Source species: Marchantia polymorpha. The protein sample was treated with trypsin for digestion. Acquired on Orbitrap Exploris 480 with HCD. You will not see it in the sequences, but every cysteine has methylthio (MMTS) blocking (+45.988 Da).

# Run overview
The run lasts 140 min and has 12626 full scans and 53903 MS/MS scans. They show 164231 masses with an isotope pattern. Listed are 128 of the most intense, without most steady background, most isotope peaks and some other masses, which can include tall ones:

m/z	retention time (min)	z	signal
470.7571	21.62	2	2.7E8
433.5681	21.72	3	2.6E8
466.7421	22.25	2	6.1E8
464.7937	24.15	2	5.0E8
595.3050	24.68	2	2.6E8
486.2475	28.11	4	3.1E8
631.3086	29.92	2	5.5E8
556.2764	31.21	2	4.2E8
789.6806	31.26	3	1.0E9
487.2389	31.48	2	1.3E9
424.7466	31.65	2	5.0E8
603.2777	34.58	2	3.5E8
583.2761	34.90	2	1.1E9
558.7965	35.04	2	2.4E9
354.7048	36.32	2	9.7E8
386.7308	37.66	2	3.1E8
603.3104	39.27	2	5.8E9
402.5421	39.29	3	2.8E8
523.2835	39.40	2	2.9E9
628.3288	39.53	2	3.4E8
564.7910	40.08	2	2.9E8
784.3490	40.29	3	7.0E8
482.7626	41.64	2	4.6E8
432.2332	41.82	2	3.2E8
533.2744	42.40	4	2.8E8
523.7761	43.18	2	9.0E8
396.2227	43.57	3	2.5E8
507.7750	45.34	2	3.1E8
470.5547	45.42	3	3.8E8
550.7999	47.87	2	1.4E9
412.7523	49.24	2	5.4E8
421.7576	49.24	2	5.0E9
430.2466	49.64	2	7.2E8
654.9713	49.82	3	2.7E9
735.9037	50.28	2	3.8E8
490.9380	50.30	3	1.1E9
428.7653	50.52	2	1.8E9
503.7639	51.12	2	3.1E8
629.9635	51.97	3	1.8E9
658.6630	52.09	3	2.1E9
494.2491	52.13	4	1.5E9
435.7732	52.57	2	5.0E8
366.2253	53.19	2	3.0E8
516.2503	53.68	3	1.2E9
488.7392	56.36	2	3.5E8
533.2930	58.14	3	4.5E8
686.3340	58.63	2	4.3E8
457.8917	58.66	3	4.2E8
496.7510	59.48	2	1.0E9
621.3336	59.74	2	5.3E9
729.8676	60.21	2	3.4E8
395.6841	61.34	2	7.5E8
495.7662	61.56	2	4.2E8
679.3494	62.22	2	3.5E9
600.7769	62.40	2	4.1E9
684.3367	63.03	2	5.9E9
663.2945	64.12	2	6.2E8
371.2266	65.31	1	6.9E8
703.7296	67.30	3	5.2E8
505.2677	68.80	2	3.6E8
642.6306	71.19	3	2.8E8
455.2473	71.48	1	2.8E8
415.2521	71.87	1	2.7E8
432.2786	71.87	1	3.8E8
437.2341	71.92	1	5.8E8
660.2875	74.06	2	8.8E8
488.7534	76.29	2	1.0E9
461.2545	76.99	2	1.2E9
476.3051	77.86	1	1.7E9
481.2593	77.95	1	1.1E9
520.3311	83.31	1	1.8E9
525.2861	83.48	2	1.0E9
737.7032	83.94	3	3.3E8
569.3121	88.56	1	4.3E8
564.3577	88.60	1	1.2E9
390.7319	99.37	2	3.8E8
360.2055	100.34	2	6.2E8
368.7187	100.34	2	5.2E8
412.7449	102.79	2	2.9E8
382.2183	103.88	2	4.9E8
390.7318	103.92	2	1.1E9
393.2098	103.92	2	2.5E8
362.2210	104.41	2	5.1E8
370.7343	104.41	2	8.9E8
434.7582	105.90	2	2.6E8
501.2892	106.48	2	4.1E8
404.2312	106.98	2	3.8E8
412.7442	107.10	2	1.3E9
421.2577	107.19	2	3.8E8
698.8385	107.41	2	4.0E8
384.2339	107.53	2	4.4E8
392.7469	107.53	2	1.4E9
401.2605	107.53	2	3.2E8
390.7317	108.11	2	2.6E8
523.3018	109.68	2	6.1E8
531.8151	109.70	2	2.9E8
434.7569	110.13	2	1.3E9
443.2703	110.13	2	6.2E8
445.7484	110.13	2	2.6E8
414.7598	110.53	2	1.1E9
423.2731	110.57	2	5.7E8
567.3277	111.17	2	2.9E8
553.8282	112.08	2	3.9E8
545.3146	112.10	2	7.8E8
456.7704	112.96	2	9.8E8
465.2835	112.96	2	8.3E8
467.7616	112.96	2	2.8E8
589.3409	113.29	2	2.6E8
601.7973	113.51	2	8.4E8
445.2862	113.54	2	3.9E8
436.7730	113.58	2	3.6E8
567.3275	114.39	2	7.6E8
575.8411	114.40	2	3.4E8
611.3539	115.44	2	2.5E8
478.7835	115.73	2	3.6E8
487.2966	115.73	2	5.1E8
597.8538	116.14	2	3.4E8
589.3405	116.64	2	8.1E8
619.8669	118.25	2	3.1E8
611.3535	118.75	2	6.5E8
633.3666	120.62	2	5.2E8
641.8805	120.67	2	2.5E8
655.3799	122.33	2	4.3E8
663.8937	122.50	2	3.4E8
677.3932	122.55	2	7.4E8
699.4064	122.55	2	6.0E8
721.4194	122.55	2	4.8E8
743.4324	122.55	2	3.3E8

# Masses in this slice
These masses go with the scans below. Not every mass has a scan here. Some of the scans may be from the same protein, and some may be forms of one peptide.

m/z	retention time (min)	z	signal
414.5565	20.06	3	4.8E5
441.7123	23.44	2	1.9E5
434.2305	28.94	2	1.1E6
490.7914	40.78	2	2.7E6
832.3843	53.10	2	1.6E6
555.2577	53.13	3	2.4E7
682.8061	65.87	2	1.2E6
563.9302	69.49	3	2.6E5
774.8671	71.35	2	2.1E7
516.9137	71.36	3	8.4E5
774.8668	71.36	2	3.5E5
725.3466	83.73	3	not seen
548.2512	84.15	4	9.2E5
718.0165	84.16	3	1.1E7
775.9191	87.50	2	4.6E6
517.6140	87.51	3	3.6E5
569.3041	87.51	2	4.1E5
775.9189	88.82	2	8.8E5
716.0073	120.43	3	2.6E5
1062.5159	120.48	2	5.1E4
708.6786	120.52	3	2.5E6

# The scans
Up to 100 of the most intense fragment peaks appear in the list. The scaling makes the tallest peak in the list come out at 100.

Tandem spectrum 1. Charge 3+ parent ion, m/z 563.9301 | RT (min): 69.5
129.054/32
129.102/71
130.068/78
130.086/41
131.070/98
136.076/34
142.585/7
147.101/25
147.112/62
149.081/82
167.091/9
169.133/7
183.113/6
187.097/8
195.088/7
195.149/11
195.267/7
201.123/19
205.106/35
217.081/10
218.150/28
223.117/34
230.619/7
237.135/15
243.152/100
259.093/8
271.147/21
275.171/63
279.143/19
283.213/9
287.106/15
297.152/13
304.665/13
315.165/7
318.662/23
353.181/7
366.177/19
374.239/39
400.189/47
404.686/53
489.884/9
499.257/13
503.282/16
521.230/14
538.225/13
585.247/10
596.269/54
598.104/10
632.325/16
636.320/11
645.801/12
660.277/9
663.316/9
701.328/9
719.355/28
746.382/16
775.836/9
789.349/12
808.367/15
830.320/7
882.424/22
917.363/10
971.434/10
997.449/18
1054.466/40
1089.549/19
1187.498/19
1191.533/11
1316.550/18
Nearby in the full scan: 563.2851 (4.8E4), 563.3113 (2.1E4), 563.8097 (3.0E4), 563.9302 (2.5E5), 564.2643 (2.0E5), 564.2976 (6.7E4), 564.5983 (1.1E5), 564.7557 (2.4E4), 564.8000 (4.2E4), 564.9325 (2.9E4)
Shortlist:
  (+26)-LMEVHGDYSEEVGAK: probable
From: Small ribosomal subunit protein eS1 (Mp_6g02810, A0AAF6BMW7)
Peak assignments: a2 (243.152) | y1-H2O (129.102) | y3 (275.171) | y1 (147.112) | y11^2 (596.269) | b7^2 (404.686) | b3 (400.189) | y1-NH3 (130.086) | y10 (1054.466) | y4 (374.239) | imm(Y) (136.076) | y2 (218.150) | y7 (719.355) | b5^2 (318.662) | y8 (882.424) | b2 (271.147) | y2-NH3 (201.123) | int. EVH (366.177) | b10 (1187.498) | y9 (997.449) | b11 (1316.550) | y5 (503.282) | y6 (632.325) | int. VH (237.135) | b7 (808.367) | b4 (499.257) | y12^2 (645.801) | b5 (636.320) | y11 (1191.533) | b8 (971.434) | int. SE (217.081) | b10-H2O^2 (585.247) | y14^2 (775.836) | int. HG-CO (167.091) | int. EE (259.093) | int. HG (195.088)

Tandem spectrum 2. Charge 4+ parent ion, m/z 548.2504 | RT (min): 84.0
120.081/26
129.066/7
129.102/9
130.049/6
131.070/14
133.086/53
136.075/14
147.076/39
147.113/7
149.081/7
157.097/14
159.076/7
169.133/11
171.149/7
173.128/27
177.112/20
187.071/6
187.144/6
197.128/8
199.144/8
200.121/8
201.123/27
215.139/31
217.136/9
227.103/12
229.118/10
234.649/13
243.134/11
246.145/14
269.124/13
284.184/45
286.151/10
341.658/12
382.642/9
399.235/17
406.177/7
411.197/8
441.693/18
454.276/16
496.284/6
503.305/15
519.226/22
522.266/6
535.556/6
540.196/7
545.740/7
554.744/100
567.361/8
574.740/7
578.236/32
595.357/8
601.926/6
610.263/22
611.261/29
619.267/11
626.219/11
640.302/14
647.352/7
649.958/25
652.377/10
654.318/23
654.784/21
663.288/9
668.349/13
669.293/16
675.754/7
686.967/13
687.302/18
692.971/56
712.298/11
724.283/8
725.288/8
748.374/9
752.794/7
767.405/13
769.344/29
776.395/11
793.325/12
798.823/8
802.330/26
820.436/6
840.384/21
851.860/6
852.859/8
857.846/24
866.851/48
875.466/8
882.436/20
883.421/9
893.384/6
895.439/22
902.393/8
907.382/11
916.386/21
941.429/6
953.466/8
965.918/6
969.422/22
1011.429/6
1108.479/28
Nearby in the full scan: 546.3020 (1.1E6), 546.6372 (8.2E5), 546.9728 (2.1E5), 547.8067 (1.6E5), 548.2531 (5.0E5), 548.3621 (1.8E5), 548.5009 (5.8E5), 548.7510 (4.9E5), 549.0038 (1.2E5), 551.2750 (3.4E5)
Shortlist:
  IERPVGDDAEPEAEAVEVVGA plus a calcium ion in place of two protons (+37.947 Da), site not determined: probable
From: Small ribosomal subunit protein eS1 (Mp_6g02810, A0AAF6BMW7)
Peak assignments: y2 (147.076) | a2 (215.139) | y11 (1108.479) | b8 (882.436) | b3 (399.235) | y3 (246.145) | b7 (767.405) | b2 (243.134) | b6 (652.377) | b5 (595.357) | b9 (953.466) | b3^2 (200.121) | a5 (567.361) | y2-H2O (129.066) | y19-NH3^2 (965.918) | y10 (1011.429) | b4 (496.284)

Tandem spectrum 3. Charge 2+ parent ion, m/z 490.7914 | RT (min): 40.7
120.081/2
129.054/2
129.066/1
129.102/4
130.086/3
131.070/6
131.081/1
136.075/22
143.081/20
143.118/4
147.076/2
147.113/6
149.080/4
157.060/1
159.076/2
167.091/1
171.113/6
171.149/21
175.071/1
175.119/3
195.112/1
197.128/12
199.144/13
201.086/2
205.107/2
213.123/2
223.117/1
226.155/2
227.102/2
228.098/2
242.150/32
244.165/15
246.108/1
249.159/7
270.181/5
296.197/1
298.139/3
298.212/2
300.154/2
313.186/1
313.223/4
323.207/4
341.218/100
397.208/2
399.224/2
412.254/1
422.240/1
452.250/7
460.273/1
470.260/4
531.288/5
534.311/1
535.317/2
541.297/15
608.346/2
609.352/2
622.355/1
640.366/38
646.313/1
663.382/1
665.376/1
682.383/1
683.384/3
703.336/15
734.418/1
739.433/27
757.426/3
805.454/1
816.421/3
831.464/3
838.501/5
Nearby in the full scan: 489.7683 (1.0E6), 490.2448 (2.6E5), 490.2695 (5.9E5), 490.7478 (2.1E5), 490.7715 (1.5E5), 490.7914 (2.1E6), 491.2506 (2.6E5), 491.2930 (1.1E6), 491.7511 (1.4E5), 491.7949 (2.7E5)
Shortlist:
  AAVVVAEPPK: secure
From: Flavodoxin-like domain-containing protein (AXG93_4461s1430, A0A176WRJ6)
Peak assignments: b4 (341.218) | b7 (640.366) | b3 (242.150) | y7 (739.433) | int. VV-CO (171.149) | b2 (143.081) | y5 (541.297) | y2 (244.165) | int. VV (199.144) | y4-H2O (452.250) | y1 (147.113) | int. AV (171.113) | y8 (838.501) | int. AVV (270.181) | b4-H2O (323.207) | y4 (470.260) | y1-H2O (129.102) | int. AV-CO (143.118) | a4 (313.223) | int. AEP (298.139) | y1-NH3 (130.086) | int. VAE (300.154) | int. VAEP (397.208) | y2-H2O (226.155) | int. VVAE (399.224) | int. VVV (298.212) | int. EP (227.102) | int. AE (201.086) | int. PP (195.112) | b7-H2O (622.355)

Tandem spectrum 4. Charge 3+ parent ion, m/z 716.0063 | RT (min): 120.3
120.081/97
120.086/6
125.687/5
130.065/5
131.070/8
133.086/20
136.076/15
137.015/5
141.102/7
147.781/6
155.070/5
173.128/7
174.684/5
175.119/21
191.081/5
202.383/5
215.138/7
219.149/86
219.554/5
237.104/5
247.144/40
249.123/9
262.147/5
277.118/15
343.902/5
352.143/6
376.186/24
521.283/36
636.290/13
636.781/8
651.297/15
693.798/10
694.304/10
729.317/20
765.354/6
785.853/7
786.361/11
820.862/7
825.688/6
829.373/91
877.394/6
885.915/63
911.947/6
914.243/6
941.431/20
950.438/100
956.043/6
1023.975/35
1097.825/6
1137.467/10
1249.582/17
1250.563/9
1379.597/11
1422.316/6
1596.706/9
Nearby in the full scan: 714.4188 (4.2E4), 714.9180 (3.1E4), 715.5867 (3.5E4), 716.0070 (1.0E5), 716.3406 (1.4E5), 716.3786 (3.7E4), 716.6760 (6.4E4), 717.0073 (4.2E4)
Shortlist:
  VFEISLADLQQDEDQAFR and a sodium ion in place of a proton (+21.982 Da), position not fixed by the fragments: probable
From: Small ribosomal subunit protein eS1 (Mp_6g02810, A0AAF6BMW7)
Peak assignments: y16^2 (950.438) | imm(F) (120.081) | y14^2 (829.373) | a2 (219.149) | y15^2 (885.915) | b2 (247.144) | y4 (521.283) | y17^2 (1023.975) | b3 (376.186) | y1 (175.119) | y16-H2O^2 (941.431) | y12^2 (729.317) | y10 (1249.582) | int. FE (277.118) | y13^2+i (786.361) | y11^2+i (694.304) | y11^2 (693.798) | int. FE-CO (249.123) | y13^2 (785.853) | y14-NH3^2 (820.862) | y6 (765.354)

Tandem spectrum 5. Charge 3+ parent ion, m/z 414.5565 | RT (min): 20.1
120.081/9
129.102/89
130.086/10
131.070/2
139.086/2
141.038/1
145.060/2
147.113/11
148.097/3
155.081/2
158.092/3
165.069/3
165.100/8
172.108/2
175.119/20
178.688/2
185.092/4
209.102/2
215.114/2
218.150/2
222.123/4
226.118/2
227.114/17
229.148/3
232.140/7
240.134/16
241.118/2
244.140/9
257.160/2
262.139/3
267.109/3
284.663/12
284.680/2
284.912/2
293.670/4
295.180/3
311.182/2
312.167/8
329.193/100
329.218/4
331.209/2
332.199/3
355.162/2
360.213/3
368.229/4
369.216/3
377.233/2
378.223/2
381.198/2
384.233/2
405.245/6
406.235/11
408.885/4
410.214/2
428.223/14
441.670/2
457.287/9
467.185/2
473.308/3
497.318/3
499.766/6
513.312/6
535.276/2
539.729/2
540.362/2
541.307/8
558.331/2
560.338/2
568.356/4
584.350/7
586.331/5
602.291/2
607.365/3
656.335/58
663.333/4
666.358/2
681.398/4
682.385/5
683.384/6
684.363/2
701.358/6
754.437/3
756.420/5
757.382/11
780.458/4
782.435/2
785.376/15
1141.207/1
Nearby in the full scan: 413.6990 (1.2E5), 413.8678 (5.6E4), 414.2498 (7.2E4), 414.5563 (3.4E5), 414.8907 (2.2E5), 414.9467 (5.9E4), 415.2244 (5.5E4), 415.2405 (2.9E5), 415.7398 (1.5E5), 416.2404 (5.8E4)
Shortlist: none found

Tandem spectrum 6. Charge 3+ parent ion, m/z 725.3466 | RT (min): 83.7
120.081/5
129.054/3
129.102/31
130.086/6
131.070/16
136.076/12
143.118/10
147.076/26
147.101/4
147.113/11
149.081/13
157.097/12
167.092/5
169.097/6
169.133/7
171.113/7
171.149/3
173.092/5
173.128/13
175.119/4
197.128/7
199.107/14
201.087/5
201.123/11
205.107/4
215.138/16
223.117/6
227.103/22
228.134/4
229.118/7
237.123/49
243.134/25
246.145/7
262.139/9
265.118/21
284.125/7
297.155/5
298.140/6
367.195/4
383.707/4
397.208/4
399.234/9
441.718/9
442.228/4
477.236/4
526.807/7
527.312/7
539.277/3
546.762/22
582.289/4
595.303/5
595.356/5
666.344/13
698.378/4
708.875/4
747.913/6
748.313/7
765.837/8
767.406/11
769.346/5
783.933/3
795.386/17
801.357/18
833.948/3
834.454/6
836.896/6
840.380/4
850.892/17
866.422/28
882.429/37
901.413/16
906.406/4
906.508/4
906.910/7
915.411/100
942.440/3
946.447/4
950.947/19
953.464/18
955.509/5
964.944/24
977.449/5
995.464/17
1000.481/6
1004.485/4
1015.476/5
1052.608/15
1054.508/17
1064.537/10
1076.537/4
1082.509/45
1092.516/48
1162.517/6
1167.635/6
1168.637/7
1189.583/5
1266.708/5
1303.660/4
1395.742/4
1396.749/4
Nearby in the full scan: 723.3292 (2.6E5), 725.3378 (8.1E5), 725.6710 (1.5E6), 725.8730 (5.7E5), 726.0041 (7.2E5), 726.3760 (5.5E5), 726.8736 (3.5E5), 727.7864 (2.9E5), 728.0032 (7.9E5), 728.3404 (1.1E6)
Relative to scan 2, the neutral mass is about 15.95 Da lighter. Recurring here: scan 2's b2, b3, b5, b7, b8, b9, y2 and y3. Shifted by that mass: scan 2's y10 to 995.464, y11 to 1092.516.
Shortlist:
  IERPVGDDAEPEAEAVEVVGA and a sodium ion in place of a proton (+21.982 Da), position not fixed by the fragments: probable
From: Small ribosomal subunit protein eS1 (Mp_6g02810, A0AAF6BMW7)
Peak assignments: b17^2 (915.411) | y11 (1092.516) | b10 (1082.509) | b8 (882.429) | int. VG-CO (129.102) | y9 (866.422) | y2 (147.076) | b2 (243.134) | b18^2 (964.944) | int. EP (227.103) | b9 (953.464) | b15^2 (801.357) | a10 (1054.508) | y8 (795.386) | y10 (995.464) | b16^2 (850.892) | a2 (215.138) | int. EP-CO (199.107) | int. VG (157.097) | int. VE-CO (201.123) | b7 (767.406) | int. AV-CO (143.118) | b8^2 (441.718) | b3 (399.234) | b14^2 (765.837) | int. PV (197.128) | int. AV (171.113) | int. VE (229.118) | int. PV-CO (169.133) | y3 (246.145) | b17-H2O^2+i (906.910) | int. AEP (298.140) | y10-H2O (977.449) | int. AE-CO (173.092) | b5 (595.356) | int. AE (201.087) | b17-H2O^2 (906.406) | y3-H2O (228.134) | b9^2 (477.236)

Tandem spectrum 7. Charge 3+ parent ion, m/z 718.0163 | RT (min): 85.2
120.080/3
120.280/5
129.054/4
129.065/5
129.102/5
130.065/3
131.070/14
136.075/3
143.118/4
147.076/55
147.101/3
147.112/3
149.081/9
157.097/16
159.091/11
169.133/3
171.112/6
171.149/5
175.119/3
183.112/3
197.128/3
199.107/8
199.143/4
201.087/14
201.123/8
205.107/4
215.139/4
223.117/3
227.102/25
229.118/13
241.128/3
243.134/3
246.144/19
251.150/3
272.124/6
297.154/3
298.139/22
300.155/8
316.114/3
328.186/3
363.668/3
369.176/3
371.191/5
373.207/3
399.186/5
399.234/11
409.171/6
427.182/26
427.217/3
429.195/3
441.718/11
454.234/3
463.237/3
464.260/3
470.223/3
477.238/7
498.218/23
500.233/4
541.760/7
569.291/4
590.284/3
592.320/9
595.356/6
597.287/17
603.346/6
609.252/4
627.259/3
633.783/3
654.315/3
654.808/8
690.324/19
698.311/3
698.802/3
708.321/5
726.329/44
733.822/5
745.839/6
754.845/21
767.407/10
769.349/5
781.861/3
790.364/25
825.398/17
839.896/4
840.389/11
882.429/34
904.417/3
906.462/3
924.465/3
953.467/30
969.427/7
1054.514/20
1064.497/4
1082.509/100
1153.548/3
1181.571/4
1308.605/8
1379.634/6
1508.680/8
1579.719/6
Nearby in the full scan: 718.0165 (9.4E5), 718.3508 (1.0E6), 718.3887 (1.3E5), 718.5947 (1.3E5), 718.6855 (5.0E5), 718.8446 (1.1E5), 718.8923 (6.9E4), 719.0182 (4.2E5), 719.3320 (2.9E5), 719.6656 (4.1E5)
Against scan 6, this peptide measures about 21.99 Da lighter. Recurring here: that scan's b7, b8, b8^2, b9, b9^2, b10, y2 and y3. Shifted by that mass, divided by the ion's charge: scan 6's b14^2 to 754.845, b15^2 to 790.364, b16^2 to 839.896, b17^2 to 904.417.
Shortlist:
  IERPVGDDAEPEAEAVEVVGA: secure
From: Small ribosomal subunit protein eS1 (Mp_6g02810, A0AAF6BMW7)
Peak assignments: b10 (1082.509) | y2 (147.076) | b8 (882.429) | b9 (953.467) | int. AEPE (427.182) | b15^2 (790.364) | int. EP (227.102) | int. PEAEA (498.218) | int. AEP (298.139) | b14^2 (754.845) | a10 (1054.514) | y3 (246.144) | b13^2 (690.324) | int. PEAEAV (597.287) | int. VG (157.097) | int. AE (201.087) | int. VE (229.118) | b8^2 (441.718) | b3 (399.234) | b7 (767.407) | b14 (1508.680) | int. EP-CO (199.107) | int. EAV (300.155) | b12 (1308.605) | b12^2 (654.808) | int. VE-CO (201.123) | b9^2 (477.238) | b10^2 (541.760) | int. VGD (272.124) | b15 (1579.719) | int. AV (171.112) | b14-H2O^2 (745.839) | b13 (1379.634) | b5 (595.356) | int. VV-CO (171.149) | int. AEAV (371.191) | int. VG-CO (129.102) | y2-H2O (129.065) | b16^2 (839.896) | int. AV-CO (143.118) | a2 (215.139) | int. VV (199.143) | b10-H2O (1064.497) | y12-H2O (1181.571) | int. VEV (328.186) | int. EAVE (429.195) | int. DAE (316.114) | b11^2 (590.284) | int. PV-CO (169.133) | b17^2 (904.417) | int. PV (197.128) | b2 (243.134) | int. PVGD (369.176)

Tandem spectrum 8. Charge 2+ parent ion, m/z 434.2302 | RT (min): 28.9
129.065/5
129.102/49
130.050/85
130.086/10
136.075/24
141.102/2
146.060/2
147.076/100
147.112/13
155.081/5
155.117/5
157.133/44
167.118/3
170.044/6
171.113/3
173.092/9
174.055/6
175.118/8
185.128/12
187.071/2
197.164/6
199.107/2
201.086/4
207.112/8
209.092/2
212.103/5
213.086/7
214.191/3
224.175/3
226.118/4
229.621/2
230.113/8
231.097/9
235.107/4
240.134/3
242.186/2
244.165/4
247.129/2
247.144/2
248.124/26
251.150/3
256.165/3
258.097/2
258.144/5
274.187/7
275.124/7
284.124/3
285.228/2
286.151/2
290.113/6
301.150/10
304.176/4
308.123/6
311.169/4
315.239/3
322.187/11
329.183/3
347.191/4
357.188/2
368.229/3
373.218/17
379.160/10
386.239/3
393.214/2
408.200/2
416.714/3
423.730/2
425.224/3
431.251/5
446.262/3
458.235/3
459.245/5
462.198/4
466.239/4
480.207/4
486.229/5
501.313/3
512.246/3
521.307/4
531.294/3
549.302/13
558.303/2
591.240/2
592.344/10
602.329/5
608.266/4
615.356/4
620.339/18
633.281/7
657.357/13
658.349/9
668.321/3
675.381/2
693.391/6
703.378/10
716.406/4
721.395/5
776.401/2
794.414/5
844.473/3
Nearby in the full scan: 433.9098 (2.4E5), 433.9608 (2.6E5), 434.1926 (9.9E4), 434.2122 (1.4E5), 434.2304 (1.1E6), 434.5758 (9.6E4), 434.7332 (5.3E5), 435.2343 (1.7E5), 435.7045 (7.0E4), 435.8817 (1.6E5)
Shortlist:
  KLGSYATQ: secure
From: Sodium/metabolite cotransporter BASS4, chloroplastic (Mp_7g00090, A0AAF6BUL8)
Peak assignments: y1 (147.076) | y1-NH3 (130.050) | y2 (248.124) | imm(Y) (136.075) | b6 (620.339) | b5 (549.302) | y3-H2O (301.150) | a6 (592.344) | int. GSYA (379.160) | b7-H2O (703.378) | y2-NH3 (231.097) | int. AT (173.092) | int. YA-CO (207.112) | y2-H2O (230.113) | int. GSY-H2O (290.113) | int. GSY (308.123) | b6-H2O (602.329) | int. LGS (258.144) | int. AT-H2O (155.081) | y1-H2O (129.065) | y6-H2O (608.266) | a5 (521.307) | int. YA (235.107) | b5-H2O (531.294) | a2 (214.191) | prec-H2O^2 (425.224) | int. LG (171.113) | b4-H2O (368.229) | int. LGS-H2O (240.134) | b2-H2O (224.175) | b4 (386.239) | b2 (242.186)

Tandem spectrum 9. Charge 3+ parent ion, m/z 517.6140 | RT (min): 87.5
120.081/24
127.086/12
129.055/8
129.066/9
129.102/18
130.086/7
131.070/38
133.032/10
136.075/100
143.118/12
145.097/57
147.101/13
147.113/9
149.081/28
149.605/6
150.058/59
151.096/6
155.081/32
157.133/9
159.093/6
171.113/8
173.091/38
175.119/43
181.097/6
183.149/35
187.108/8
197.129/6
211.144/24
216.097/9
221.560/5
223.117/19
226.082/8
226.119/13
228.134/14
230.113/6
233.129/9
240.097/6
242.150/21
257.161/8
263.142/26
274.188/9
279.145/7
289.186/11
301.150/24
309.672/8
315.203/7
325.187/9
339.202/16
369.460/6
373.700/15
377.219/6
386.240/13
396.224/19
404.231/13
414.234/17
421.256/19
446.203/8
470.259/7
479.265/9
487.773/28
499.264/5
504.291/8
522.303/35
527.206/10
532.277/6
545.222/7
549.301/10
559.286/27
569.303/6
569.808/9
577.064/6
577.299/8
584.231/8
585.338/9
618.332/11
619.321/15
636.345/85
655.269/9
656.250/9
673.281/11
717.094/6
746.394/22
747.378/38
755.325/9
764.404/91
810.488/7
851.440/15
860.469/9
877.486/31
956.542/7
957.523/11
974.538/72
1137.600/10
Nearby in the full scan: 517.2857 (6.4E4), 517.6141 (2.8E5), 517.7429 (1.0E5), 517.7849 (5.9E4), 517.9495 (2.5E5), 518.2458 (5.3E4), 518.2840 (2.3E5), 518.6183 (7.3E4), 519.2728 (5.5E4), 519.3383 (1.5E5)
Shortlist:
  ATAGIYPLQNTFVR: secure
From: Small ribosomal subunit protein eS1 (Mp_6g02810, A0AAF6BMW7)
Peak assignments: imm(Y) (136.075) | y6 (764.404) | y5 (636.345) | y8 (974.538) | a2 (145.097) | y1 (175.119) | b2 (173.091) | y6-NH3 (747.378) | int. PL-CO (183.149) | y4 (522.303) | b2-H2O (155.081) | y7 (877.486) | y8^2 (487.773) | b6-H2O (559.286) | b4 (301.150) | imm(F) (120.081) | int. PL (211.144) | y6-H2O (746.394) | int. LQ (242.150) | b5-H2O (396.224) | y3 (421.256) | b5 (414.234) | int. PLQ (339.202) | y5-NH3 (619.321) | y6-H2O^2 (373.700) | a5 (386.240) | y3-NH3 (404.231) | b3-H2O (226.119) | int. GI-CO (143.118) | y5-H2O (618.332) | y8-NH3 (957.523) | y9 (1137.600) | a6 (549.301) | y7-NH3 (860.469) | y2 (274.188) | y8-NH3^2 (479.265) | int. AG (129.066) | int. NT (216.097) | y5-H2O^2 (309.672) | y2-NH3 (257.161) | int. GI (171.113) | b6 (577.299) | y4-H2O (504.291) | int. TAG (230.113) | y9^2 (569.303)

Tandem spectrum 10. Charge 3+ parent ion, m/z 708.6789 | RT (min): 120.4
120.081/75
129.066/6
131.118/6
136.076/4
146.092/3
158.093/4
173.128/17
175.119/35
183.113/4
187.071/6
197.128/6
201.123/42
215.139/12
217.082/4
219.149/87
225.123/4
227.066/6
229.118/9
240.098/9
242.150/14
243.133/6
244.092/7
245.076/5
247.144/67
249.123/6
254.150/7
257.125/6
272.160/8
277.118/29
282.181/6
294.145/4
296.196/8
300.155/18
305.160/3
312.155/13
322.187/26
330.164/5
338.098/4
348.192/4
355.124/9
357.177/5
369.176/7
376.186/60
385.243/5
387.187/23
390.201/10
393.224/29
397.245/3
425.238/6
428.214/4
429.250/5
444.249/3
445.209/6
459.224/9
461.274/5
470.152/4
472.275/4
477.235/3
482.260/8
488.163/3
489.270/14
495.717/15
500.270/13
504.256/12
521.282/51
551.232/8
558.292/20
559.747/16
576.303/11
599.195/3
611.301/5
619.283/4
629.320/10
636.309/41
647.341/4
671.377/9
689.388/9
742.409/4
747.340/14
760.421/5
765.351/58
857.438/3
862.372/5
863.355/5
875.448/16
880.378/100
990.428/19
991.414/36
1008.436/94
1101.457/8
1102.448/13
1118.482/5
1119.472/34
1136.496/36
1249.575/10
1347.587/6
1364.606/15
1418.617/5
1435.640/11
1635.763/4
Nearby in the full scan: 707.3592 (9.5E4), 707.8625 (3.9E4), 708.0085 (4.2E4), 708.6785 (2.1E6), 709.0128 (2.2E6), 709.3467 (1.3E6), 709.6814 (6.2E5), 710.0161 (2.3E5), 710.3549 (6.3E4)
Against scan 4, this peptide measures about 21.98 Da lighter. Shared peaks include that scan's b2, b3, y1, y4, y6 and y10.
Shortlist:
  VFEISLADLQQDEDQAFR: secure
From: Small ribosomal subunit protein eS1 (Mp_6g02810, A0AAF6BMW7)
Peak assignments: y7 (880.378) | y8 (1008.436) | a2 (219.149) | imm(F) (120.081) | b2 (247.144) | b3 (376.186) | y6 (765.351) | y4 (521.282) | int. IS (201.123) | y5 (636.309) | y9 (1136.496) | y8-NH3 (991.414) | y1 (175.119) | y9-NH3 (1119.472) | y3 (393.224) | int. FE (277.118) | y2 (322.187) | int. SLAD (387.187) | b5-H2O (558.292) | y8-H2O (990.428) | int. LAD (300.155) | int. IS-CO (173.128) | y9-H2O^2 (559.747) | b8 (875.448) | y11 (1364.606) | y8-H2O^2 (495.717) | y6-H2O (747.340) | int. LQ (242.150) | b4 (489.270) | int. EIS-H2O (312.155) | y4-NH3 (504.256) | int. EI-CO (215.139) | b5 (576.303) | y12 (1435.640) | int. FEI (390.201) | y10 (1249.575) | int. DL (229.118) | b6-H2O (671.377) | b6 (689.388) | int. SLA (272.160) | int. QD (244.092) | int. SLA-H2O (254.150) | y11-NH3 (1347.587) | int. QQ (257.125) | int. AD (187.071) | int. EI (243.133) | int. FE-CO (249.123) | int. DE-H2O (227.066) | int. EIS (330.164) | a4 (461.274) | y12-NH3 (1418.617) | int. ISLA (385.243) | int. DLQ (357.177) | y9-H2O (1118.482) | y7-H2O (862.372) | int. DE (245.076) | b7 (760.421) | y7-NH3 (863.355) | y5-NH3 (619.283) | int. IS-H2O (183.113) | y1-NH3 (158.093) | int. EI-H2O (225.123) | b7-H2O (742.409) | int. ADLQ (428.214) | int. DE-CO (217.082) | y14 (1635.763) | a3 (348.192) | int. FEIS (477.235) | b8-H2O (857.438) | int. QDED (488.163) | y2-NH3 (305.160)

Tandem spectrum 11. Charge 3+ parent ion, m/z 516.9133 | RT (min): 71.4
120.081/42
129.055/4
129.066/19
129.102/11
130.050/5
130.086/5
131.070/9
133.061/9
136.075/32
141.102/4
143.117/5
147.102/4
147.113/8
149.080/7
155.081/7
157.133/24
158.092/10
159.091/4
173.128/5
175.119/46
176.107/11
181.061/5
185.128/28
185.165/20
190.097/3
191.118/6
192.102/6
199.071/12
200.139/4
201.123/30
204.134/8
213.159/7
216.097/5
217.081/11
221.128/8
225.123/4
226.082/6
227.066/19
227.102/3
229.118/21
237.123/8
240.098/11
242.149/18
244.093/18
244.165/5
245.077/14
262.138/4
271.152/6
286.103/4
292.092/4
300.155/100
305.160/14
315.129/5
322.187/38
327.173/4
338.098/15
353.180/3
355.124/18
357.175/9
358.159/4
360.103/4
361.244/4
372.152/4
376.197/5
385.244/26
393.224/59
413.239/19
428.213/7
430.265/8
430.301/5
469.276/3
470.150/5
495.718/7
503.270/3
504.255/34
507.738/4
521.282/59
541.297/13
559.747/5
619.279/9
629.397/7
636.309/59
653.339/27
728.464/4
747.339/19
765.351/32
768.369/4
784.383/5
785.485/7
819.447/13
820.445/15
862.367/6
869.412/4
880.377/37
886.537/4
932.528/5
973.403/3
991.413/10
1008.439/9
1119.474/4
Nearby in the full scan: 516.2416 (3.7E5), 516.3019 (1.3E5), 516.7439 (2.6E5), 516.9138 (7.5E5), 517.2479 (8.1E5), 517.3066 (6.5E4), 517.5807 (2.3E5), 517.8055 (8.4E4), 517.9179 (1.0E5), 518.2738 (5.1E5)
Relative to scan 10, this peptide measures about 575.30 Da lighter. The peaks in common include that scan's y1, y2, y3, y4, y5, y6, y7 and y8. Shifted by that mass: scan 10's b7 to 185.128 (b2 here), b8 to 300.155 (b3 here).
Shortlist:
  LADLQQDEDQAFR: secure
From: Small ribosomal subunit protein eS1 (Mp_6g02810, A0AAF6BMW7)
Peak assignments: b3 (300.155) | y4 (521.282) | y5 (636.309) | y3 (393.224) | y1 (175.119) | imm(F) (120.081) | y2 (322.187) | y7 (880.377) | y4-NH3 (504.255) | y6 (765.351) | int. DL-CO (201.123) | b2 (185.128) | a4 (385.244) | a2 (157.133) | int. DL (229.118) | b4 (413.239) | y6-H2O (747.339) | int. DE-H2O (227.066) | int. LQ (242.149) | int. QD (244.093) | y2-NH3 (305.160) | int. DE (245.077) | b5 (541.297) | int. DE-CO (217.081) | y8-NH3 (991.413) | y1-NH3 (158.092) | y5-NH3 (619.279) | int. DLQ (357.175) | y8 (1008.439) | int. ADLQ (428.213) | y8-H2O^2 (495.718) | y7-H2O (862.367) | int. DQA (315.129) | int. QD-CO (216.097) | b7 (784.383) | y9-H2O^2 (559.747) | y3-NH3 (376.197) | int. DED (360.103) | int. QQD (372.152) | y9-NH3 (1119.474) | y4-H2O (503.270)

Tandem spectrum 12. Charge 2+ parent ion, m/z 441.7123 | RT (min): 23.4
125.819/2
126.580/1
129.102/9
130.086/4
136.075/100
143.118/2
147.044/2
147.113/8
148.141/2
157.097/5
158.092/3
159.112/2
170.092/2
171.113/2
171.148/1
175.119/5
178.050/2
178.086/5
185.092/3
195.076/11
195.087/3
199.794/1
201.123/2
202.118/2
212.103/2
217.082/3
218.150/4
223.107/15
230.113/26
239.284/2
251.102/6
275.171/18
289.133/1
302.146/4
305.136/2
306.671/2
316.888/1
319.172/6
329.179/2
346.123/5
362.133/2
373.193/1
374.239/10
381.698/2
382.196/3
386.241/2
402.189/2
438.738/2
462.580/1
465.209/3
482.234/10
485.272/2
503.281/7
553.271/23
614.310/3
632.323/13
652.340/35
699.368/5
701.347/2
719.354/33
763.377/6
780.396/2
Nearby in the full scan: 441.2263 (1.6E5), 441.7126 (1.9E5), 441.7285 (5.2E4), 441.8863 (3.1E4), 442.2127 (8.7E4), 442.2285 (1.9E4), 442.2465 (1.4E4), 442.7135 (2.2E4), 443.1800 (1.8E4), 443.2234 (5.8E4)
Compared with scan 1, the neutral mass is about 807.36 Da lighter. The peaks in common include scan 1's y1, y2, y3, y4, y5, y6 and y7.
Shortlist:
  YSEEVGAK: secure
From: Small ribosomal subunit protein eS1 (Mp_6g02810, A0AAF6BMW7)
Peak assignments: imm(Y) (136.075) | y7 (719.354) | y3 (275.171) | a2 (223.107) | y6 (632.323) | y4 (374.239) | y1-H2O (129.102) | y1 (147.113) | y5 (503.281) | b2 (251.102) | int. VG (157.097) | int. SEE (346.123) | y1-NH3 (130.086) | y2 (218.150) | int. SE (217.082) | y6-H2O (614.310) | y2-NH3 (201.123) | y5-H2O (485.272) | y7-H2O (701.347) | b3-H2O (362.133)

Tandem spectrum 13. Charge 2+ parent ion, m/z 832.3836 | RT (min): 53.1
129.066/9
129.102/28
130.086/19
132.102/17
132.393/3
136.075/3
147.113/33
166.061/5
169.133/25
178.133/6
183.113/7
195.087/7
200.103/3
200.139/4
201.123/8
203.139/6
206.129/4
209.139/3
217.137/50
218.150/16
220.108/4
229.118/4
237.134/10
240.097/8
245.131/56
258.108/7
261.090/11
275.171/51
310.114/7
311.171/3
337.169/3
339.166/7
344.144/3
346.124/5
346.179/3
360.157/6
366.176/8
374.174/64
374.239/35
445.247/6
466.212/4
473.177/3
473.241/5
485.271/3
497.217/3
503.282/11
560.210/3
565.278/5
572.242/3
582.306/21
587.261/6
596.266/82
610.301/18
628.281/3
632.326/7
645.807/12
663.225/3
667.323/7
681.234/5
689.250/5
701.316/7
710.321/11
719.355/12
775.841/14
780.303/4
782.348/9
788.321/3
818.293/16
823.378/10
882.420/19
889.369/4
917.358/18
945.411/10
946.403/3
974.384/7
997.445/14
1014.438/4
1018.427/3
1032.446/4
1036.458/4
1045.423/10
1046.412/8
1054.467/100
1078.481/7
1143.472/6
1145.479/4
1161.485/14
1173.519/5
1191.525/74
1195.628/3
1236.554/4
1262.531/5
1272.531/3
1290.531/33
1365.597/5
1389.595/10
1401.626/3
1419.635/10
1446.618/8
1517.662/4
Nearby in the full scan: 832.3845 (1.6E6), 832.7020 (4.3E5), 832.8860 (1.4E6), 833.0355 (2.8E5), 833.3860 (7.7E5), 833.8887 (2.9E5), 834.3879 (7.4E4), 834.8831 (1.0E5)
Against scan 1, the neutral mass is about 26.02 Da lighter. Recurring here: scan 1's y6, y7, y8, y9, y10, y11, y11^2 and y14^2. Moved by the same mass: that scan's b2 to 245.131, b3 to 374.174, b4 to 473.241, b5 to 610.301, b7 to 782.348.
Shortlist:
  LMEVHGDYSEEVGAK: secure
From: Small ribosomal subunit protein eS1 (Mp_6g02810, A0AAF6BMW7)
Peak assignments: y10 (1054.467) | y11^2 (596.266) | y11 (1191.525) | b3 (374.174) | b2 (245.131) | y3 (275.171) | a2 (217.137) | y4 (374.239) | y1 (147.113) | b11 (1290.531) | y1-H2O (129.102) | a5 (582.306) | y8 (882.420) | y1-NH3 (130.086) | b5 (610.301) | y2 (218.150) | y14^2 (775.841) | y9 (997.445) | b10 (1161.485) | y7 (719.355) | y13^2 (710.321) | int. ME (261.090) | y5 (503.282) | prec-H2O^2 (823.378) | y13 (1419.635) | b8 (945.411) | int. VH (237.134) | b12 (1389.595) | b7 (782.348) | int. GA (129.066) | y2-NH3 (201.123) | b13 (1446.618) | int. EVH (366.176) | y6 (632.326) | int. HGD (310.114) | b6 (667.323) | y13-H2O^2 (701.316) | int. HG (195.087) | b10-H2O (1143.472) | y11-H2O^2 (587.261) | a4 (445.247) | int. MEV (360.157) | b4 (473.241) | a11 (1262.531) | y11-H2O (1173.519) | int. SEE (346.124) | b9-H2O (1014.438) | b14 (1517.662) | b9 (1032.446) | int. EV (229.118) | y10-H2O (1036.458) | y2-H2O (200.139) | int. VH-CO (209.139) | b10-H2O^2 (572.242) | y5-H2O (485.271) | int. MEVH (497.217) | a3 (346.179) | int. HGDY (473.177) | imm(Y) (136.075) | y13-H2O (1401.626)

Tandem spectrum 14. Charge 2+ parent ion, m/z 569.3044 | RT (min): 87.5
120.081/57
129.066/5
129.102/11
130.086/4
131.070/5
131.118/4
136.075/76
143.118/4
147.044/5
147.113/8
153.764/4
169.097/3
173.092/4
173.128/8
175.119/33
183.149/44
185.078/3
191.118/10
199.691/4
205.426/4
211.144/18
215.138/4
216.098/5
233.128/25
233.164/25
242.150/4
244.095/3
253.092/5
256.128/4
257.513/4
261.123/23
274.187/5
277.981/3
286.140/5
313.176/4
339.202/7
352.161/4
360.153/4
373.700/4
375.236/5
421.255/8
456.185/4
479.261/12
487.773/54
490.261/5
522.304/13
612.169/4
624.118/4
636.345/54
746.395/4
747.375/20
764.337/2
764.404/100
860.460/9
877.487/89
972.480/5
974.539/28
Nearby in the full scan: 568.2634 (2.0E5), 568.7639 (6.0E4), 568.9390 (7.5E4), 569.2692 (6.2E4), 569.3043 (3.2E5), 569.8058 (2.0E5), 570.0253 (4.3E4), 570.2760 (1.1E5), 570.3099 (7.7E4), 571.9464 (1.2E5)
Compared with scan 9, the neutral mass is about 413.23 Da lighter. The two peak together, so the shorter may have broken off the longer in the ion source. The peaks in common include scan 9's y2, y3, y4, y5, y6, y7, y8 and y8^2.
Shortlist:
  YPLQNTFVR: secure
From: Small ribosomal subunit protein eS1 (Mp_6g02810, A0AAF6BMW7)
Peak assignments: y6 (764.404) | y7 (877.487) | imm(Y) (136.075) | imm(F) (120.081) | y5 (636.345) | y8^2 (487.773) | int. PL-CO (183.149) | y1 (175.119) | y8 (974.539) | a2 (233.128) | b2 (261.123) | y6-NH3 (747.375) | int. PL (211.144) | y4 (522.304) | y8-NH3^2 (479.261) | y7-NH3 (860.460) | y3 (421.255) | int. PLQ (339.202) | y2 (274.187) | int. NT (216.098) | y6-H2O (746.395) | int. LQ (242.150) | y6-H2O^2 (373.700)

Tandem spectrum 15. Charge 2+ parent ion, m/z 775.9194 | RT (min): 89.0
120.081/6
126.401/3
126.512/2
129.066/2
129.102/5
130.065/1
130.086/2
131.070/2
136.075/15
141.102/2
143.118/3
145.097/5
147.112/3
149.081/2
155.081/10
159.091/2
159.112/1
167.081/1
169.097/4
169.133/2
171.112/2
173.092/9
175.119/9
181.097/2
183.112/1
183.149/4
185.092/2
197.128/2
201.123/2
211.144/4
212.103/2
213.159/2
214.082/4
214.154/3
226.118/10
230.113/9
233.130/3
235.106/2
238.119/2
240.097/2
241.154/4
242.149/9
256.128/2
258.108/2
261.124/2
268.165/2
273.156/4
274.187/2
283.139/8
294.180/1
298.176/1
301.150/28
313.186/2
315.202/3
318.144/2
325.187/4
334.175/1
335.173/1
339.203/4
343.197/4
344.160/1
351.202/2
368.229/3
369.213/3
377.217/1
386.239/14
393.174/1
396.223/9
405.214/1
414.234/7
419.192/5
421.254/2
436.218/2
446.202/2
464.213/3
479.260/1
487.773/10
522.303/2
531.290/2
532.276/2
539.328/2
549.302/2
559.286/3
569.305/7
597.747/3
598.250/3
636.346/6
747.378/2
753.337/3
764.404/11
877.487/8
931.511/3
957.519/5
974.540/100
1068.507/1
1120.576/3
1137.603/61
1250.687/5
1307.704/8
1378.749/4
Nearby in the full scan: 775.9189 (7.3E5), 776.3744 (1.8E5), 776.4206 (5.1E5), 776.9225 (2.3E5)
Same neutral mass as scan 9, in a different charge state. Recurring here: scan 9's y4, y5, y6, y7, y8, y8^2, y9 and y9^2.
Shortlist:
  ATAGIYPLQNTFVR: secure
From: Small ribosomal subunit protein eS1 (Mp_6g02810, A0AAF6BMW7)
Peak assignments: y8 (974.540) | y9 (1137.603) | b4 (301.150) | imm(Y) (136.075) | a5 (386.239) | y6 (764.404) | b2-H2O (155.081) | b3-H2O (226.118) | y8^2 (487.773) | int. LQ (242.149) | y1 (175.119) | b2 (173.092) | b5-H2O (396.223) | int. TAG (230.113) | y11 (1307.704) | y7 (877.487) | b4-H2O (283.139) | y9^2 (569.305) | b5 (414.234) | y5 (636.346) | imm(F) (120.081) | a2 (145.097) | y10 (1250.687) | y8-NH3 (957.519) | int. PL-CO (183.149) | a4 (273.156) | y12 (1378.749) | int. PLQ (339.203) | int. PL (211.144) | int. TAGI (343.197) | y9-NH3 (1120.576) | int. GI-CO (143.118) | b6-H2O (559.286) | int. YP-CO (233.130) | int. LQ-CO (214.154) | y3 (421.254) | int. YP (261.124) | int. AG (129.066) | y4 (522.303) | y6-NH3 (747.378) | y2 (274.187) | int. GI (171.112) | int. TAG-H2O (212.103) | int. AGIY (405.214) | y8-NH3^2 (479.260) | int. GIY (334.175)

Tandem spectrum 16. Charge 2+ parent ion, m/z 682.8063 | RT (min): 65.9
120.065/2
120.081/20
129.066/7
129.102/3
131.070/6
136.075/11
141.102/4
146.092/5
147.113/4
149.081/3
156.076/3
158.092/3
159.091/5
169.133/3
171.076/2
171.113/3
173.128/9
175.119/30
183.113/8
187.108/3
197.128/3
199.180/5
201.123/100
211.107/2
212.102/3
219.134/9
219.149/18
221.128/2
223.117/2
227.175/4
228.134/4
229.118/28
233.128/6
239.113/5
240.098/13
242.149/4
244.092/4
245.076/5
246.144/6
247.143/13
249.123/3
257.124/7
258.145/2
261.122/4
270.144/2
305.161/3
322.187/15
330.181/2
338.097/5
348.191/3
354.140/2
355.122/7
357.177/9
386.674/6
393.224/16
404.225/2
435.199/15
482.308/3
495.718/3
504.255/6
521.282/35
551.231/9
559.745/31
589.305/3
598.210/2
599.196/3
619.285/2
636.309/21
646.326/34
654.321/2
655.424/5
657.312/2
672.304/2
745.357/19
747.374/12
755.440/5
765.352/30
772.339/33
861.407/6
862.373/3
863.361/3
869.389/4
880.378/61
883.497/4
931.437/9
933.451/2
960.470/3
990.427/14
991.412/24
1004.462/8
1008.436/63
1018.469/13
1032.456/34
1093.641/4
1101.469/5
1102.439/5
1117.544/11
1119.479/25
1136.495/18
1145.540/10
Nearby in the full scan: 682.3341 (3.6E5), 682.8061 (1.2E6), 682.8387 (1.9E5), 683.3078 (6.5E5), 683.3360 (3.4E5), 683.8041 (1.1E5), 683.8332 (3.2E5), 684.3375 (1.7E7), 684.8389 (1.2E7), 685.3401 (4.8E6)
Against scan 11, this peptide measures about 184.12 Da lighter. The peaks in common include scan 11's y1, y2, y3, y4, y5, y6, y7 and y8. Shifted by that mass: scan 11's b4 to 229.118 (b2 here), b5 to 357.177 (b3 here).
Shortlist:
  DLQQDEDQAFR: secure
From: Small ribosomal subunit protein eS1 (Mp_6g02810, A0AAF6BMW7)
Peak assignments: a2 (201.123) | y8 (1008.436) | y7 (880.378) | y4 (521.282) | y9-H2O^2 (559.745) | y1 (175.119) | y6 (765.352) | b2 (229.118) | y8-NH3 (991.412) | y5 (636.309) | imm(F) (120.081) | y9 (1136.495) | y3 (393.224) | y2 (322.187) | y8-H2O (990.427) | b3 (357.177) | int. QQ (257.124) | y4-NH3 (504.255) | int. DE (245.076) | int. LQ (242.149) | int. QD (244.092) | y2-NH3 (305.161) | y1-NH3 (158.092) | y8-H2O^2 (495.718) | y7-H2O (862.373) | b2-H2O (211.107) | y5-NH3 (619.285)

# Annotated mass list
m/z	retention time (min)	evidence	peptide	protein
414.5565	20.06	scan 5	unknown	-
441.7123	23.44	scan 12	YSEEVGAK	Small ribosomal subunit protein eS1 (A0AAF6BMW7)
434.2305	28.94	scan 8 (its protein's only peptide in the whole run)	KLGSYATQ	Sodium/metabolite cotransporter BASS4, chloroplastic (A0AAF6BUL8) (rests on one peptide)
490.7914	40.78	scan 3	AAVVVAEPPK	Flavodoxin-like domain-containing protein (A0A176WRJ6)
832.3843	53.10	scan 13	LMEVHGDYSEEVGAK	Small ribosomal subunit protein eS1 (A0AAF6BMW7)
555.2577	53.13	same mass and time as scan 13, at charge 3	LMEVHGDYSEEVGAK	Small ribosomal subunit protein eS1 (A0AAF6BMW7)
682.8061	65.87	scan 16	DLQQDEDQAFR	Small ribosomal subunit protein eS1 (A0AAF6BMW7)
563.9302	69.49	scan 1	(+26)-LMEVHGDYSEEVGAK	Small ribosomal subunit protein eS1 (A0AAF6BMW7)
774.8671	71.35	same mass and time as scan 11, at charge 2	LADLQQDEDQAFR	Small ribosomal subunit protein eS1 (A0AAF6BMW7)
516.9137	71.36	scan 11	LADLQQDEDQAFR	Small ribosomal subunit protein eS1 (A0AAF6BMW7)
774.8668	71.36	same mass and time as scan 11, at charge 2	LADLQQDEDQAFR	Small ribosomal subunit protein eS1 (A0AAF6BMW7)
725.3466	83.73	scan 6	IERPVGDDAEPEAEAVEVVGA with a sodium ion in place of a proton (+21.982 Da); the site is not settled	Small ribosomal subunit protein eS1 (A0AAF6BMW7)
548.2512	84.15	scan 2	IERPVGDDAEPEAEAVEVVGA and a calcium ion in place of two protons (+37.947 Da), position not fixed by the fragments	Small ribosomal subunit protein eS1 (A0AAF6BMW7)
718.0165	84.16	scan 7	IERPVGDDAEPEAEAVEVVGA	Small ribosomal subunit protein eS1 (A0AAF6BMW7)
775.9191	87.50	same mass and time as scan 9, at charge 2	ATAGIYPLQNTFVR	Small ribosomal subunit protein eS1 (A0AAF6BMW7)
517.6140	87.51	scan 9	ATAGIYPLQNTFVR	Small ribosomal subunit protein eS1 (A0AAF6BMW7)
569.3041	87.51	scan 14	YPLQNTFVR	Small ribosomal subunit protein eS1 (A0AAF6BMW7)
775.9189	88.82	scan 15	ATAGIYPLQNTFVR	Small ribosomal subunit protein eS1 (A0AAF6BMW7)
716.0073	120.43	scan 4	VFEISLADLQQDEDQAFR + a sodium ion in place of a proton (+21.982 Da) (site open)	Small ribosomal subunit protein eS1 (A0AAF6BMW7)
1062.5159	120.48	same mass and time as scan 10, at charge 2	VFEISLADLQQDEDQAFR	Small ribosomal subunit protein eS1 (A0AAF6BMW7)
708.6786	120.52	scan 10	VFEISLADLQQDEDQAFR	Small ribosomal subunit protein eS1 (A0AAF6BMW7)

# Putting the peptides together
- Scans 1, 2, 4, 6, 7, 9, 10, 11, 12, 13, 14, 15 and 16: 8 peptides of Small ribosomal subunit protein eS1 (Mp_6g02810, A0AAF6BMW7). These scans cover residues 65-82, 200-213 and 228-263 of its 263 residues.